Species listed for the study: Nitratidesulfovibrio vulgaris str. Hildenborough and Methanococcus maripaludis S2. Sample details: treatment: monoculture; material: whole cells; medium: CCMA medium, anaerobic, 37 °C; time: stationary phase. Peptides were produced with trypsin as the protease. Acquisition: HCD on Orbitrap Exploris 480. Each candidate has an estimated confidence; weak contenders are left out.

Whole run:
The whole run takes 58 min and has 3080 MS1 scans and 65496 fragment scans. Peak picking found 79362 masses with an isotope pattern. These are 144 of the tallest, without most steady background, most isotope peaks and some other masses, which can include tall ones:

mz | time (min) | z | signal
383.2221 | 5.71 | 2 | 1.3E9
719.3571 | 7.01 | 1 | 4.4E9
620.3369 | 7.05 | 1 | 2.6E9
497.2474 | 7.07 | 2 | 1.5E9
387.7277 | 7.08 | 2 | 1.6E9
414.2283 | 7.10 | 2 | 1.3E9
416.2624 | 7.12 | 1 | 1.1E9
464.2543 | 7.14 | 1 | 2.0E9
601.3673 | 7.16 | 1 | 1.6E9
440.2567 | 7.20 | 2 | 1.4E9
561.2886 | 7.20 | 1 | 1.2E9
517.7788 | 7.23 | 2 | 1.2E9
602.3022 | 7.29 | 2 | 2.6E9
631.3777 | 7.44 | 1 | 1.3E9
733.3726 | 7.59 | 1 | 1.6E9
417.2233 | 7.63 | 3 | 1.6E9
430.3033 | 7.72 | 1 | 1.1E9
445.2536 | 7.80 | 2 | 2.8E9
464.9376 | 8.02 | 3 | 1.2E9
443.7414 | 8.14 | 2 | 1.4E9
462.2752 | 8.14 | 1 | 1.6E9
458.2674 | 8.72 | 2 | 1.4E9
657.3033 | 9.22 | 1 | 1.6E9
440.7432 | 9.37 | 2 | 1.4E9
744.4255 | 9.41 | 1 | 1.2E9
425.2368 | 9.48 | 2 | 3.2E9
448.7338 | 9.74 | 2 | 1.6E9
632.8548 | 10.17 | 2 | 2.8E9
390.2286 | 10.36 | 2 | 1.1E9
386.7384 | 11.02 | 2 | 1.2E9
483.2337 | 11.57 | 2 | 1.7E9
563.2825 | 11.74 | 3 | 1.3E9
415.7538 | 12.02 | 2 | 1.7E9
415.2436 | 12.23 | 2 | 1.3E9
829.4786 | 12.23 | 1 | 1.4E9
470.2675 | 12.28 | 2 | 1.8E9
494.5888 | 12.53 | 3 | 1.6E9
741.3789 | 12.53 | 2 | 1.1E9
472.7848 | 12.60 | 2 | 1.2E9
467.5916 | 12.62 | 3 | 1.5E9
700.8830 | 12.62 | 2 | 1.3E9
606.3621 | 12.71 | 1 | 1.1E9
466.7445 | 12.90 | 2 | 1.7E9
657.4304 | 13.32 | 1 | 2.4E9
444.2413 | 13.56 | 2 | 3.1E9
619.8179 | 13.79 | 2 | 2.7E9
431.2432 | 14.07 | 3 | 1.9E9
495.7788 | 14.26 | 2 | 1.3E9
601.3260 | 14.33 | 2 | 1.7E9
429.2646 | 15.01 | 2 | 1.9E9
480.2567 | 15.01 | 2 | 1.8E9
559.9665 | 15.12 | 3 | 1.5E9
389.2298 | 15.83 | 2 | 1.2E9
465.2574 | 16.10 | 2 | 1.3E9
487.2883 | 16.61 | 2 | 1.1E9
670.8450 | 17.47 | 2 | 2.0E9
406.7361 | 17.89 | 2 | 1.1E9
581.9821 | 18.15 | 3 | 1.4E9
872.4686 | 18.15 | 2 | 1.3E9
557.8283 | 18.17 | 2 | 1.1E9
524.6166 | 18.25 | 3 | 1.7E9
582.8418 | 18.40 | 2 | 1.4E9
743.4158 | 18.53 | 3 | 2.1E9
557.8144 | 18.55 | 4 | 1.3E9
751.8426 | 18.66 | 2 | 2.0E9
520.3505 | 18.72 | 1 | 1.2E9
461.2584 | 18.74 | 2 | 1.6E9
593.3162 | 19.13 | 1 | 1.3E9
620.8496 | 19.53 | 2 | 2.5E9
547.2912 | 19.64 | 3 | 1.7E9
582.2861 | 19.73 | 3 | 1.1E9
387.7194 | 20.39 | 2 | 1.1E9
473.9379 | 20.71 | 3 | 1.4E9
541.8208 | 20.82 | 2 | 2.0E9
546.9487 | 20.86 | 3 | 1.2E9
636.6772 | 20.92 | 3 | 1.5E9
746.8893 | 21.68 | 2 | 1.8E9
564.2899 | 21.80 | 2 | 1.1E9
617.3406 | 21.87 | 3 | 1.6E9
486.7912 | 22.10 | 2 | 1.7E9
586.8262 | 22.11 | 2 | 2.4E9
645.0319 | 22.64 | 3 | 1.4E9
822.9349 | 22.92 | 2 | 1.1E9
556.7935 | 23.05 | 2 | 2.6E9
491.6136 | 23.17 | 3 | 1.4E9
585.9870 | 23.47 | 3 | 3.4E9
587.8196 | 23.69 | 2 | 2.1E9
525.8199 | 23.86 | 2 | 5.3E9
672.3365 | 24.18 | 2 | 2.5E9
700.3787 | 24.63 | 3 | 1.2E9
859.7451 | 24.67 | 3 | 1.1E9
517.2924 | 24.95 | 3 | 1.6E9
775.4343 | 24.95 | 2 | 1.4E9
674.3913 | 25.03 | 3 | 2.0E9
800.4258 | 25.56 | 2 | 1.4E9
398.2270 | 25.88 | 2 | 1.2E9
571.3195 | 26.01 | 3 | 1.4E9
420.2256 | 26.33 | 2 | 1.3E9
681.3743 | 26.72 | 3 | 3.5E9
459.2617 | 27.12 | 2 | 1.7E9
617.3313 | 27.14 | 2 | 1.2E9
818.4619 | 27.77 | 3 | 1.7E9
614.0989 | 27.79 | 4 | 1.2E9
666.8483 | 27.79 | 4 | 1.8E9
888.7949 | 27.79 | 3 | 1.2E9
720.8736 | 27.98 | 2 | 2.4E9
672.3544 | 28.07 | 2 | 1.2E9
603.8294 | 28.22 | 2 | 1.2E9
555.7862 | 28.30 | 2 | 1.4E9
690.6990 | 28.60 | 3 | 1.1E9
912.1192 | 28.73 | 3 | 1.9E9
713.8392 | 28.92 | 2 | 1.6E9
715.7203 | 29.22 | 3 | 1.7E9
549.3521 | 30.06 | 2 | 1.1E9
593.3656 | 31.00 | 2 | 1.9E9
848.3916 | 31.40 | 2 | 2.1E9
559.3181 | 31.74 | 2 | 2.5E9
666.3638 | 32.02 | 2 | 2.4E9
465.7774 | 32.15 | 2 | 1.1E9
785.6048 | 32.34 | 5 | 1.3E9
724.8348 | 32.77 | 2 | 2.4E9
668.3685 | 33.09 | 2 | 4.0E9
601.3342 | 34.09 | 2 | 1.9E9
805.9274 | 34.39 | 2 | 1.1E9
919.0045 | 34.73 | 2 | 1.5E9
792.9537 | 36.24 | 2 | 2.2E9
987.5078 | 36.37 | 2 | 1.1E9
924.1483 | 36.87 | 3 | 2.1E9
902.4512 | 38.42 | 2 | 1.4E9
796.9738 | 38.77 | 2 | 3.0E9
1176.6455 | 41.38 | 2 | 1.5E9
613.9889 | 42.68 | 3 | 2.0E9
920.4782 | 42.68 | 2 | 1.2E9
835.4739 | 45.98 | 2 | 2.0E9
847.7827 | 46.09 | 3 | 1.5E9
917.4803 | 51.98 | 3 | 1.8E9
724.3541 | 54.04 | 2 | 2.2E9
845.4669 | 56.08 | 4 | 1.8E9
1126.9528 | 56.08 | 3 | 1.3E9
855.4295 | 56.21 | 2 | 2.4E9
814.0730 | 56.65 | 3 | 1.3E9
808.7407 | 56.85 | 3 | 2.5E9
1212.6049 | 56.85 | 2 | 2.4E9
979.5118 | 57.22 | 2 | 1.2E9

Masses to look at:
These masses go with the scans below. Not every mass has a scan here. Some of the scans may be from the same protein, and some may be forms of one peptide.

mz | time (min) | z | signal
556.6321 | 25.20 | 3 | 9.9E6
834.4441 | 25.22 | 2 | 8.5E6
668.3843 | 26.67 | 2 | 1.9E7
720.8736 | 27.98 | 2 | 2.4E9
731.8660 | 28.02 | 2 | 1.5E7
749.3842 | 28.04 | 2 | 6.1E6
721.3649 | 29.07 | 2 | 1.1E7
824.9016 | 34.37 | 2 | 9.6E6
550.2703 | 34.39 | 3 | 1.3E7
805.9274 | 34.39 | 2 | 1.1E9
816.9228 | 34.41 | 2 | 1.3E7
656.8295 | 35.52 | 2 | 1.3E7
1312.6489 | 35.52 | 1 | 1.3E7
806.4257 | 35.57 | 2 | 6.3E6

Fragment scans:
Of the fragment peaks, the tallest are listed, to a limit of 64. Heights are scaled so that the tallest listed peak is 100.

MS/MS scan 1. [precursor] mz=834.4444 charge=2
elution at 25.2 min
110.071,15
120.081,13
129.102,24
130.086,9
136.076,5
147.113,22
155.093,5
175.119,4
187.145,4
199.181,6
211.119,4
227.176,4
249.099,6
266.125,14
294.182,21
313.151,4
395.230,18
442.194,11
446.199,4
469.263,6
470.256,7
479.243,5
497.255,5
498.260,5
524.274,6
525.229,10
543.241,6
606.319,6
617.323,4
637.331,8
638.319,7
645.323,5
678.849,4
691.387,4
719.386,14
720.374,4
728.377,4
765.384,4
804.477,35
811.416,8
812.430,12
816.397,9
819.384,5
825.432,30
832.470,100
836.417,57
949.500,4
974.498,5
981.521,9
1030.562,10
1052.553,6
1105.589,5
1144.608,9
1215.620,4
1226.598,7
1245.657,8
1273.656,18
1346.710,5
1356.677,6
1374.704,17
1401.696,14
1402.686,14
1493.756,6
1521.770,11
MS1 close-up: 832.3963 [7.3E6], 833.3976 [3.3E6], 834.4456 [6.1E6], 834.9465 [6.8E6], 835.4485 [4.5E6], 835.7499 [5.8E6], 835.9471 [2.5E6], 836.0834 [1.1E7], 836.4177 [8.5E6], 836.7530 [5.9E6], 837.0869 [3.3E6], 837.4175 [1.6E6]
Leading candidate: ARTLGGYIPTNETFK
Posterior probability: 99%
From: Methyl-coenzyme M reductase subunit gamma (mcrG, Q6LWZ6)
Fragment assignments:
147.113 → y(1)+
294.182 → y(2)+
395.230 → y(3)+
524.274 → y(4)+
638.319 → y(5)+
836.417 → y(7)+
949.500 → y(8)+
1226.598 → y(11)+
719.386 → b(7)+
832.470 → b(8)+
1030.562 → b(10)+
1144.608 → b(11)+
1273.656 → b(12)+
637.331 → b(12)++
1374.704 → b(13)+
1521.770 → b(14)+
129.102 → y(1)-H2O+
130.086 → y(1)-NH3+
819.384 → y(7)-NH3+
211.119 → b(2)-NH3+
678.849 → b(13)-H2O++
691.387 → a(7)+
804.477 → a(8)+
1245.657 → a(12)+
1346.710 → a(13)+
825.432 → p-H2O++
313.151 → internal PTN
442.194 → internal PTNE
543.241 → internal PTNET
120.081 → imm F
136.076 → imm Y

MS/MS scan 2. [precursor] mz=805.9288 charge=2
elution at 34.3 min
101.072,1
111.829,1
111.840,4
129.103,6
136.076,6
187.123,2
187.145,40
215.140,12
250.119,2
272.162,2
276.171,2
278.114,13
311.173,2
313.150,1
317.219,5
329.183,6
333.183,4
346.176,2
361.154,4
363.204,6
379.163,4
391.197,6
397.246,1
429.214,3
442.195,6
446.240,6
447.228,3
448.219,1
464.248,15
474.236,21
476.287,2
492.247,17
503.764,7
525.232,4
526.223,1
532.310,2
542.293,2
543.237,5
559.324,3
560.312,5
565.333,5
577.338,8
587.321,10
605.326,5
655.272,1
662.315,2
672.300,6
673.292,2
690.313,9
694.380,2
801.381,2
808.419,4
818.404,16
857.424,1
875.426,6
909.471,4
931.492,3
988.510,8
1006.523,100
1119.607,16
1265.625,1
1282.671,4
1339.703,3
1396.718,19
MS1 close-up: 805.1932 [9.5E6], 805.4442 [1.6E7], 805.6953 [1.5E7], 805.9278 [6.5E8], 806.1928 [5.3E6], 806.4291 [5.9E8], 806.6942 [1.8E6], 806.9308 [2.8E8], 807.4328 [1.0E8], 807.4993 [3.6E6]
Leading candidate: TLGGYIPTNETFKGL
Posterior probability: 99%
From: Methyl-coenzyme M reductase subunit gamma (mcrG, Q6LWZ6)
Fragment assignments:
317.219 → y(3)+
565.333 → y(5)+
694.380 → y(6)+
808.419 → y(7)+
909.471 → y(8)+
1006.523 → y(9)+
503.764 → y(9)++
1119.607 → y(10)+
560.312 → y(10)++
1282.671 → y(11)+
1339.703 → y(12)+
1396.718 → y(13)+
215.140 → b(2)+
272.162 → b(3)+
329.183 → b(4)+
492.247 → b(5)+
605.326 → b(6)+
988.510 → y(9)-H2O+
311.173 → b(4)-H2O+
474.236 → b(5)-H2O+
587.321 → b(6)-H2O+
187.145 → a(2)+
464.248 → a(5)+
577.338 → a(6)+
276.171 → internal FK
278.114 → internal GGY
313.150 → internal PTN
391.197 → internal LGGY
442.195 → internal PTNE
690.313 → internal PTNETF
136.076 → imm Y

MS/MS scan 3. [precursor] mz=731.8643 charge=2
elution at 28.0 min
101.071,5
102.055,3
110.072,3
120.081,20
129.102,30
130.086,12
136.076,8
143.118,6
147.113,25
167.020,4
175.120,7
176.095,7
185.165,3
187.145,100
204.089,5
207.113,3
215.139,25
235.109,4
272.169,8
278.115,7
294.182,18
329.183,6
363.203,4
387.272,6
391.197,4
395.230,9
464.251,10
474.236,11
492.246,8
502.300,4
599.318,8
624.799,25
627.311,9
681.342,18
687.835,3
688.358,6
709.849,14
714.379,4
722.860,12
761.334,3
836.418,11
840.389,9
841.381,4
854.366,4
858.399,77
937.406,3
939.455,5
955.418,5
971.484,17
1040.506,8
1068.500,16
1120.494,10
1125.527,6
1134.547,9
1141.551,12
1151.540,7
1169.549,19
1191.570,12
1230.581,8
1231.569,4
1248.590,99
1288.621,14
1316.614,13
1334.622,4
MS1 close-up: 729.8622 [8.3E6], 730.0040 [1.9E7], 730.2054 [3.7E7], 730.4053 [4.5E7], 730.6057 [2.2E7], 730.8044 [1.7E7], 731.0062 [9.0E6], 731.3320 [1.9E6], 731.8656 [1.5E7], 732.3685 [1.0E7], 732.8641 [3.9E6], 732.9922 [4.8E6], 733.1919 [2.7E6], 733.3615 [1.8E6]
Leading candidate: no confident match

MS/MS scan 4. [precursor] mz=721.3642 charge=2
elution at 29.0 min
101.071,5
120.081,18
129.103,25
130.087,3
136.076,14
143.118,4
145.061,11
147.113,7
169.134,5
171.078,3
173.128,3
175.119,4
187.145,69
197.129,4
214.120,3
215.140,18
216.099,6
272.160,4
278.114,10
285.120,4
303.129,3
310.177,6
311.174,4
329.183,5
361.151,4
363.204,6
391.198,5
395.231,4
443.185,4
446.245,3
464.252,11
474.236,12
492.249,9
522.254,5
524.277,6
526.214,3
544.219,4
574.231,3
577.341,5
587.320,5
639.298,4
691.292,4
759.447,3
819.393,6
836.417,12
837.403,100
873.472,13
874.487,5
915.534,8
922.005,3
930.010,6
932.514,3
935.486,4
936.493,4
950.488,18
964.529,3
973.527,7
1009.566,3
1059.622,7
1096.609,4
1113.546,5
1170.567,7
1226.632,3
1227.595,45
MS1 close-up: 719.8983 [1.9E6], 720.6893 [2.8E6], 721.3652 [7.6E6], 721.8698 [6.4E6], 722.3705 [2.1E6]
Relative to scan 2, this peptide measures about 169.13 Da lighter. Shared peaks include that scan's b(2)+, b(3)+, b(4)+ and b(5)+. Shifted by that mass: scan 2's y(7)+ to 639.298 (y(5)+ here), y(9)+ to 837.403 (y(7)+ here), y(10)+ to 950.488 (y(8)+ here), y(11)+ to 1113.546 (y(9)+ here), y(12)+ to 1170.567 (y(10)+ here).
Leading candidate: TLGGYIPTN[+0.9840]ETFK
Posterior probability: 99%
From: Methyl-coenzyme M reductase subunit gamma (mcrG, Q6LWZ6)
Fragment assignments:
147.113 → y(1)+
395.231 → y(3)+
524.277 → y(4)+
639.298 → y(5)+
837.403 → y(7)+
950.488 → y(8)+
1113.546 → y(9)+
1170.567 → y(10)+
1227.595 → y(11)+
215.140 → b(2)+
272.160 → b(3)+
329.183 → b(4)+
492.249 → b(5)+
129.103 → y(1)-H2O+
130.087 → y(1)-NH3+
819.393 → y(7)-H2O+
197.129 → b(2)-H2O+
311.174 → b(4)-H2O+
474.236 → b(5)-H2O+
587.320 → b(6)-H2O+
187.145 → a(2)+
464.252 → a(5)+
278.114 → internal GGY
391.198 → internal LGGY
691.292 → internal PTN[+0.9840]ETF
120.081 → imm F
136.076 → imm Y

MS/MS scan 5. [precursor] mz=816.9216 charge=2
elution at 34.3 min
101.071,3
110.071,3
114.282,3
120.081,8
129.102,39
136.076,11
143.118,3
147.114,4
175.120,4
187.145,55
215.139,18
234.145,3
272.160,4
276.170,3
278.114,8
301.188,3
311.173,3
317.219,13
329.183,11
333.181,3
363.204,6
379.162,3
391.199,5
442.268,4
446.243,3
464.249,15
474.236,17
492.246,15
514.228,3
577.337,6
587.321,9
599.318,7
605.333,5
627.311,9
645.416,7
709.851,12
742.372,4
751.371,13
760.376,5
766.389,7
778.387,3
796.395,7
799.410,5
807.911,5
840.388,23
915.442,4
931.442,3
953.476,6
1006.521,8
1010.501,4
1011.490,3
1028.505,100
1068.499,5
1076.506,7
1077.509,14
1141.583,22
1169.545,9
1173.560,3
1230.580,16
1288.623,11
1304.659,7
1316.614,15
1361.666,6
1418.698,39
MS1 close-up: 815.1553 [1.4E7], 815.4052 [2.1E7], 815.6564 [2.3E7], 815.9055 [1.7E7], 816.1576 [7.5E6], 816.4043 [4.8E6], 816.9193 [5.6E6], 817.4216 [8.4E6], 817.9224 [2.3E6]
Against scan 2, the neutral mass is about 21.99 Da heavier. Shared peaks include that scan's b(2)+, b(3)+, b(4)+, b(5)+, b(6)+ and y(3)+. Shifted by that mass: that scan's y(8)+ to 931.442, y(9)+ to 1028.505, y(10)+ to 1141.583, y(11)+ to 1304.659, y(12)+ to 1361.666.
Leading candidate: TLGGYIPTNETFKGL, carrying a sodium ion in place of a proton (+21.982 Da) at an undetermined site
Posterior probability: 90%
From: Methyl-coenzyme M reductase subunit gamma (mcrG, Q6LWZ6)
Fragment assignments:
317.219 → y(3)+
931.442 → y(8)+
1028.505 → y(9)+
1141.583 → y(10)+
1304.659 → y(11)+
1361.666 → y(12)+
1418.698 → y(13)+
709.851 → y(13)++
766.389 → y(14)++
215.139 → b(2)+
272.160 → b(3)+
329.183 → b(4)+
492.246 → b(5)+
605.333 → b(6)+
1068.499 → b(10)+
1169.545 → b(11)+
1316.614 → b(12)+
751.371 → b(14)++
1010.501 → y(9)-H2O+
1011.490 → y(9)-NH3+
311.173 → b(4)-H2O+
474.236 → b(5)-H2O+
587.321 → b(6)-H2O+
742.372 → b(14)-H2O++
187.145 → a(2)+
301.188 → a(4)+
464.249 → a(5)+
577.337 → a(6)+
1288.623 → a(12)+
807.911 → p-H2O++
276.170 → internal FK
278.114 → internal GGY
391.199 → internal LGGY
120.081 → imm F
136.076 → imm Y

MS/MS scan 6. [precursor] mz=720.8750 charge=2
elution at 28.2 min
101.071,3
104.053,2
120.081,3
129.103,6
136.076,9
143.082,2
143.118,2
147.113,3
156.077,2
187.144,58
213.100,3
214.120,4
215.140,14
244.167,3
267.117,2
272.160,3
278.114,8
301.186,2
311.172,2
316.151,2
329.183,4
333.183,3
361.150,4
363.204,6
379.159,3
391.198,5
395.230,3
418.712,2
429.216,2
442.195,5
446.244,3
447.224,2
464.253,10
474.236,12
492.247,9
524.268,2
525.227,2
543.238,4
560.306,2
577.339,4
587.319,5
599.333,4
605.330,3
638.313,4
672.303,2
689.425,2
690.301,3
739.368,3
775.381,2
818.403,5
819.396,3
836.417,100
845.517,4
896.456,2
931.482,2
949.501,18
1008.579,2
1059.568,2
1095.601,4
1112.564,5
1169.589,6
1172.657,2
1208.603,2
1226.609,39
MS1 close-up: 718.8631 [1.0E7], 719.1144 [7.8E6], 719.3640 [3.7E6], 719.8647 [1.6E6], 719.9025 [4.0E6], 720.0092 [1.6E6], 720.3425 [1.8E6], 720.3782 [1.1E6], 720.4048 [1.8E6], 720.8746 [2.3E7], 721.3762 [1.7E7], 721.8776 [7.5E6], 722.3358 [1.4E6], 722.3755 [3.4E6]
Compared with scan 4, this peptide measures about 0.98 Da lighter. The peaks in common include scan 4's b(2)+, b(3)+, b(4)+, b(5)+, y(1)+, y(3)+ and y(4)+. Moved by the same mass: scan 4's y(5)+ to 638.313, y(7)+ to 836.417, y(8)+ to 949.501, y(9)+ to 1112.564, y(10)+ to 1169.589.
Leading candidate: TLGGYIPTNETFK
Posterior probability: 99%
From: Methyl-coenzyme M reductase subunit gamma (mcrG, Q6LWZ6)
Fragment assignments:
147.113 → y(1)+
395.230 → y(3)+
524.268 → y(4)+
638.313 → y(5)+
739.368 → y(6)+
836.417 → y(7)+
418.712 → y(7)++
949.501 → y(8)+
1112.564 → y(9)+
1169.589 → y(10)+
1226.609 → y(11)+
215.140 → b(2)+
272.160 → b(3)+
329.183 → b(4)+
492.247 → b(5)+
605.330 → b(6)+
129.103 → y(1)-H2O+
818.403 → y(7)-H2O+
819.396 → y(7)-NH3+
1208.603 → y(11)-H2O+
311.172 → b(4)-H2O+
474.236 → b(5)-H2O+
587.319 → b(6)-H2O+
187.144 → a(2)+
244.167 → a(3)+
301.186 → a(4)+
464.253 → a(5)+
577.339 → a(6)+
278.114 → internal GGY
391.198 → internal LGGY
442.195 → internal PTNE
120.081 → imm F
136.076 → imm Y

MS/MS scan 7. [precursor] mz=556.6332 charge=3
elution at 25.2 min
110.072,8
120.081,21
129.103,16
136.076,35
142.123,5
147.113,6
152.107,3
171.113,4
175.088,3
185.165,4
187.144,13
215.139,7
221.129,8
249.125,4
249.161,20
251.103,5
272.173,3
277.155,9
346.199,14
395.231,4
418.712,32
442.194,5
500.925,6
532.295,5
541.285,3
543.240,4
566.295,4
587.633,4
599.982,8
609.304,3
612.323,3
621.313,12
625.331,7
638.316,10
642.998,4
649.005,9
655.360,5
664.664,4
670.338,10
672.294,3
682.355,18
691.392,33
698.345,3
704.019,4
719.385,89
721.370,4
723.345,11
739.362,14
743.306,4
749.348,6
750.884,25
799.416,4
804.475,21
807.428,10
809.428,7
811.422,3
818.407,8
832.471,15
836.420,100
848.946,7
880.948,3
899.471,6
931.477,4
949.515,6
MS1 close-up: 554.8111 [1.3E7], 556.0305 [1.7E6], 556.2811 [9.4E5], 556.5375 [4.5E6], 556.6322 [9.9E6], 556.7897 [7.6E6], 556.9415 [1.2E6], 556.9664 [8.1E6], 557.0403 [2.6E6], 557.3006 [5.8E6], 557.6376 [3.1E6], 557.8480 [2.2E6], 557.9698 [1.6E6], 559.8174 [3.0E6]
The same neutral mass as scan 1, in a different charge state and at about the same time. Recurring here: that scan's b(7)+, b(8)+, y(1)+, y(3)+, y(5)+ and y(7)+.
Leading candidate: ARTLGGYIPTNETFK
Posterior probability: 99%
From: Methyl-coenzyme M reductase subunit gamma (mcrG, Q6LWZ6)
Fragment assignments:
147.113 → y(1)+
395.231 → y(3)+
638.316 → y(5)+
739.362 → y(6)+
836.420 → y(7)+
418.712 → y(7)++
719.385 → b(7)+
832.471 → b(8)+
129.103 → y(1)-H2O+
277.155 → y(2)-NH3+
818.407 → y(7)-H2O+
691.392 → a(7)+
804.475 → a(8)+
171.113 → internal LG
187.144 → internal TL-CO
215.139 → internal TL
221.129 → internal TF-CO
249.125 → internal TF
442.194 → internal PTNE
543.240 → internal PTNET
120.081 → imm F
136.076 → imm Y

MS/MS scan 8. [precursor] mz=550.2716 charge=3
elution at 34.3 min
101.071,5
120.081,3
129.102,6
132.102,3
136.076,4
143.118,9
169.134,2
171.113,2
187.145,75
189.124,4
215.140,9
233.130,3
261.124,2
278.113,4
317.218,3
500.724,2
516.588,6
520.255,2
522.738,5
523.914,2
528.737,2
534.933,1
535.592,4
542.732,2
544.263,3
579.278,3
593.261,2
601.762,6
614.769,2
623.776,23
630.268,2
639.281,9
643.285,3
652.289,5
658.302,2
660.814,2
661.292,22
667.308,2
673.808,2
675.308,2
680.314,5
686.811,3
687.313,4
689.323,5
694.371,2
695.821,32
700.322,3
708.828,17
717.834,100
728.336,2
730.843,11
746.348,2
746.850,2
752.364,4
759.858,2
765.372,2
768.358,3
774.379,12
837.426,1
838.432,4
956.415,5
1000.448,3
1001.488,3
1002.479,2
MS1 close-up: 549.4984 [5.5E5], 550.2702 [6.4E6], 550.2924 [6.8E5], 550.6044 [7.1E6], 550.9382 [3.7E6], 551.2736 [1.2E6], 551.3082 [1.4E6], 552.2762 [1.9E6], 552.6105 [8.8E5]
Against scan 2, this peptide measures about 37.95 Da heavier. Recurring here: scan 2's b(2)+ and y(3)+. Shifted by that mass, divided by the ion's charge: that scan's y(9)++ to 522.738, y(10)++ to 579.278.
Leading candidate: TLGGYIPTNETFKGL with a calcium ion in place of two protons (+37.947 Da) (unlocalised)
Posterior probability: 90%
From: Methyl-coenzyme M reductase subunit gamma (mcrG, Q6LWZ6)
Fragment assignments:
132.102 → y(1)+
189.124 → y(2)+
317.218 → y(3)+
522.738 → y(9)++
579.278 → y(10)++
660.814 → y(11)++
689.323 → y(12)++
717.834 → y(13)++
774.379 → y(14)++
516.588 → y(14)+++
215.140 → b(2)+
730.843 → b(13)++
171.113 → y(2)-H2O+
680.314 → y(12)-H2O++
708.828 → y(13)-H2O++
765.372 → y(14)-H2O++
187.145 → a(2)+
544.263 → p-H2O+++
278.113 → internal GGY
120.081 → imm F
136.076 → imm Y

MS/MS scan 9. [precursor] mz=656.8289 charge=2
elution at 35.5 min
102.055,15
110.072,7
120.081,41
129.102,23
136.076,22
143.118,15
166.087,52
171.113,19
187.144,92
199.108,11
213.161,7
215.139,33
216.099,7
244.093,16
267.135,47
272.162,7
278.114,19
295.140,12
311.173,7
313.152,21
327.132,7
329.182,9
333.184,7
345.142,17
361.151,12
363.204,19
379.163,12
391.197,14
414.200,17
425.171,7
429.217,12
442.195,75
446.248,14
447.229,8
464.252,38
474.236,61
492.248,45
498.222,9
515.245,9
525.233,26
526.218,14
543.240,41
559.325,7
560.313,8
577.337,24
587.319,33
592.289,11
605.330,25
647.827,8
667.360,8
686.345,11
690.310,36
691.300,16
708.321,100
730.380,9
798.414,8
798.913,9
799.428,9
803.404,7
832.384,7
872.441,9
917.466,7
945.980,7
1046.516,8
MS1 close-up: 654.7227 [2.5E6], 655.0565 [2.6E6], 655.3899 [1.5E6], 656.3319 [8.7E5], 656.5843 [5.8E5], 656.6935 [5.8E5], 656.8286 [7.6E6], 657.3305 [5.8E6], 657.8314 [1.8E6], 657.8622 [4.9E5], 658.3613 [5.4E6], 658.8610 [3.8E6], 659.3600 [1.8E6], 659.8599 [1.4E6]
Relative to scan 6, the neutral mass is about 128.09 Da lighter. The peaks in common include scan 6's b(2)+, b(3)+, b(4)+, b(5)+ and b(6)+. Moved by the same mass: scan 6's y(3)+ to 267.135 (y(2)+ here), y(7)+ to 708.321 (y(6)+ here).
Leading candidate: TLGGYIPTNETF
Posterior probability: 99%
From: Methyl-coenzyme M reductase subunit gamma (mcrG, Q6LWZ6)
Fragment assignments:
166.087 → y(1)+
267.135 → y(2)+
708.321 → y(6)+
215.139 → b(2)+
272.162 → b(3)+
329.182 → b(4)+
492.248 → b(5)+
605.330 → b(6)+
917.466 → b(9)+
1046.516 → b(10)+
690.310 → y(6)-H2O+
691.300 → y(6)-NH3+
311.173 → b(4)-H2O+
474.236 → b(5)-H2O+
587.319 → b(6)-H2O+
187.144 → a(2)+
464.252 → a(5)+
577.337 → a(6)+
647.827 → p-H2O++
143.118 → internal LG-CO
171.113 → internal LG
199.108 → internal PT
216.099 → internal TN
244.093 → internal NE
278.114 → internal GGY
295.140 → internal PTN-H2O
313.152 → internal PTN
327.132 → internal TNE-H2O
345.142 → internal TNE
391.197 → internal LGGY
442.195 → internal PTNE
543.240 → internal PTNET
102.055 → imm E
120.081 → imm F
136.076 → imm Y

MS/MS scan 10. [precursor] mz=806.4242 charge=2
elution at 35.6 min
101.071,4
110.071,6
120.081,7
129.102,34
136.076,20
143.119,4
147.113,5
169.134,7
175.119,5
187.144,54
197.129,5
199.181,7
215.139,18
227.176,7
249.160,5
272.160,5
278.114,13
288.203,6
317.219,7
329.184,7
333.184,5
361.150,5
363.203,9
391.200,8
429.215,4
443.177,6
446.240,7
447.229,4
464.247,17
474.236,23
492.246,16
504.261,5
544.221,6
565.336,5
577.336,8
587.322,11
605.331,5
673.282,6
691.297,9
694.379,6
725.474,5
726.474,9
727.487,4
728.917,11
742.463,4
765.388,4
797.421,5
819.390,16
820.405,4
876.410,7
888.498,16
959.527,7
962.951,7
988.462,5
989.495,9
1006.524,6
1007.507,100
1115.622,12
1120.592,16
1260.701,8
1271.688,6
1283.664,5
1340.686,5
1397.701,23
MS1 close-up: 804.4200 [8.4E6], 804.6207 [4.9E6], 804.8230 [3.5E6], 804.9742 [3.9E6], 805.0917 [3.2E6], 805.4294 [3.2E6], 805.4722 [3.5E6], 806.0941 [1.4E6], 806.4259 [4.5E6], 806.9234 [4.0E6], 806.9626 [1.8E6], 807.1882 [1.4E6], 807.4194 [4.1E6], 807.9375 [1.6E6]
Compared with scan 2, this peptide measures about 0.99 Da heavier. Recurring here: scan 2's b(2)+, b(3)+, b(4)+, b(5)+, b(6)+, y(3)+, y(5)+ and y(6)+. Shifted by that mass, divided by the ion's charge: scan 2's y(9)+ to 1007.507, y(9)++ to 504.261, y(10)+ to 1120.592, y(11)+ to 1283.664, y(12)+ to 1340.686.
Leading candidate: TLGGYIPTN[+0.9840]ETFKGL
Posterior probability: 95%
From: Methyl-coenzyme M reductase subunit gamma (mcrG, Q6LWZ6)
Fragment assignments:
317.219 → y(3)+
565.336 → y(5)+
694.379 → y(6)+
1007.507 → y(9)+
504.261 → y(9)++
1120.592 → y(10)+
1283.664 → y(11)+
1340.686 → y(12)+
1397.701 → y(13)+
215.139 → b(2)+
272.160 → b(3)+
329.184 → b(4)+
492.246 → b(5)+
605.331 → b(6)+
989.495 → y(9)-H2O+
197.129 → b(2)-H2O+
474.236 → b(5)-H2O+
587.322 → b(6)-H2O+
187.144 → a(2)+
577.336 → a(6)+
797.421 → p-H2O++
278.114 → internal GGY
391.200 → internal LGGY
443.177 → internal PTN[+0.9840]E
691.297 → internal PTN[+0.9840]ETF
120.081 → imm F
136.076 → imm Y

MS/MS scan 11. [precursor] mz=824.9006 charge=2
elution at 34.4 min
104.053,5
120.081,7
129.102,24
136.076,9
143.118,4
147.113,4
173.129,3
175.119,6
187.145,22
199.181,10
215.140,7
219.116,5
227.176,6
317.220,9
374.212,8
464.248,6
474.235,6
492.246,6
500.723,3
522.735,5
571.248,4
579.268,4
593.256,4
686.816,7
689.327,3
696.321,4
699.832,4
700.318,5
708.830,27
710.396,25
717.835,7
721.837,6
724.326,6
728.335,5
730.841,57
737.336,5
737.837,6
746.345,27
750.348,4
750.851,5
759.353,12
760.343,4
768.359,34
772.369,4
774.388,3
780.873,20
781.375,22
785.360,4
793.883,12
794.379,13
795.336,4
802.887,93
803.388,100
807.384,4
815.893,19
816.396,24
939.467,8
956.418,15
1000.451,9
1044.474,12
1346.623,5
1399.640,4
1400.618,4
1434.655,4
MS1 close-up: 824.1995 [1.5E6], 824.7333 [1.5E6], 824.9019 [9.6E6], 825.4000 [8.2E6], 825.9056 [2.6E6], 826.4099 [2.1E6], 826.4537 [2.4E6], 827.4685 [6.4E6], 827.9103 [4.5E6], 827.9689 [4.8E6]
The same neutral mass as scan 8, at another charge and at about the same time. Shared peaks include that scan's b(2)+, b(13)++, y(3)+, y(9)++, y(12)++, y(13)++ and y(14)++.
Leading candidate: TLGGYIPTNETFKGL and a calcium ion in place of two protons (+37.947 Da), position not fixed by the fragments
Posterior probability: 90%
From: Methyl-coenzyme M reductase subunit gamma (mcrG, Q6LWZ6)
Fragment assignments:
317.220 → y(3)+
1044.474 → y(9)+
522.735 → y(9)++
689.327 → y(12)++
1434.655 → y(13)+
717.835 → y(13)++
774.388 → y(14)++
215.140 → b(2)+
492.246 → b(5)+
730.841 → b(13)++
759.353 → b(14)++
708.830 → y(13)-H2O++
474.235 → b(5)-H2O+
721.837 → b(13)-H2O++
750.348 → b(14)-H2O++
750.851 → b(14)-NH3++
187.145 → a(2)+
464.248 → a(5)+
815.893 → p-H2O++
816.396 → p-NH3++
120.081 → imm F
136.076 → imm Y

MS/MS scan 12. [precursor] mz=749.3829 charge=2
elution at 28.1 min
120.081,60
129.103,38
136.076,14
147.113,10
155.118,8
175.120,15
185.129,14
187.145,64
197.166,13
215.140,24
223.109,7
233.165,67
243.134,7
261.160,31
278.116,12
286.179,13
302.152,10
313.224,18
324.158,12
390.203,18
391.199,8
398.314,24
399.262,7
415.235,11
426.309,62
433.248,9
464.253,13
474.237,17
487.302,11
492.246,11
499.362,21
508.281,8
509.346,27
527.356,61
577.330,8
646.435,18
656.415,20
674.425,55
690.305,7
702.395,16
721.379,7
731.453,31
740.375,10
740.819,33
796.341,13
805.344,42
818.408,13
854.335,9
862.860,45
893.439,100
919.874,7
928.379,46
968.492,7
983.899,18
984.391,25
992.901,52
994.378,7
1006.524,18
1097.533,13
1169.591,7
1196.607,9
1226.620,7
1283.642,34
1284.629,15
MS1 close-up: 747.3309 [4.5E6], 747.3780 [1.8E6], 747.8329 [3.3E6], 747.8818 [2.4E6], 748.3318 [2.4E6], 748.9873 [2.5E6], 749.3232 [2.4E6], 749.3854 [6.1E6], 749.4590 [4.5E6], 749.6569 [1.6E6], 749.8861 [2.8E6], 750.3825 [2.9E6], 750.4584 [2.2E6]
Compared with scan 6, the neutral mass is about 57.02 Da heavier. Shared peaks include that scan's b(2)+ and b(5)+. Shifted by that mass: scan 6's y(7)+ to 893.439 (y(8)+ here), y(8)+ to 1006.524 (y(9)+ here), y(9)+ to 1169.591 (y(10)+ here), y(10)+ to 1226.620 (y(11)+ here), y(11)+ to 1283.642 (y(12)+ here).
Leading candidate: TLGGYIPTNETFKG
Posterior probability: 85%
From: Methyl-coenzyme M reductase subunit gamma (mcrG, Q6LWZ6)
Fragment assignments:
893.439 → y(8)+
1006.524 → y(9)+
1169.591 → y(10)+
1226.620 → y(11)+
1283.642 → y(12)+
215.140 → b(2)+
492.246 → b(5)+
702.395 → b(7)+
474.237 → b(5)-H2O+
187.145 → a(2)+
464.253 → a(5)+
740.375 → p-H2O++
278.116 → internal GGY
391.199 → internal LGGY
120.081 → imm F
136.076 → imm Y

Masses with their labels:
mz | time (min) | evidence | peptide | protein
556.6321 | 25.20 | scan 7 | ARTLGGYIPTNETFK | mcrG
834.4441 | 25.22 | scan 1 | ARTLGGYIPTNETFK | mcrG
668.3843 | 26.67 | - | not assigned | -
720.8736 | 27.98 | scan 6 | TLGGYIPTNETFK | mcrG
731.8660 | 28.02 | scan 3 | not assigned | -
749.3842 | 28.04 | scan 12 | TLGGYIPTNETFKG | mcrG
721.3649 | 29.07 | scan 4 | TLGGYIPTN[+0.9840]ETFK | mcrG
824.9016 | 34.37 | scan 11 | TLGGYIPTNETFKGL with a calcium ion in place of two protons (+37.947 Da); the site is not settled | mcrG
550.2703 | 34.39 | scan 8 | TLGGYIPTNETFKGL, carrying a calcium ion in place of two protons (+37.947 Da) at an undetermined site | mcrG
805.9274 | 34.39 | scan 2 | TLGGYIPTNETFKGL | mcrG
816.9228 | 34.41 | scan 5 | TLGGYIPTNETFKGL with a sodium ion in place of a proton (+21.982 Da); the site is not settled | mcrG
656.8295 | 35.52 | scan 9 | TLGGYIPTNETF | mcrG
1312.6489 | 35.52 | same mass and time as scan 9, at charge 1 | TLGGYIPTNETF | mcrG
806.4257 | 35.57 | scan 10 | TLGGYIPTN[+0.9840]ETFKGL | mcrG

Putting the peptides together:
- Scans 1, 2, 4, 5, 6, 7, 8, 9, 10, 11 and 12: 5 peptides of Methyl-coenzyme M reductase subunit gamma (mcrG, Q6LWZ6). These scans cover residues 244-260 of its 260 residues.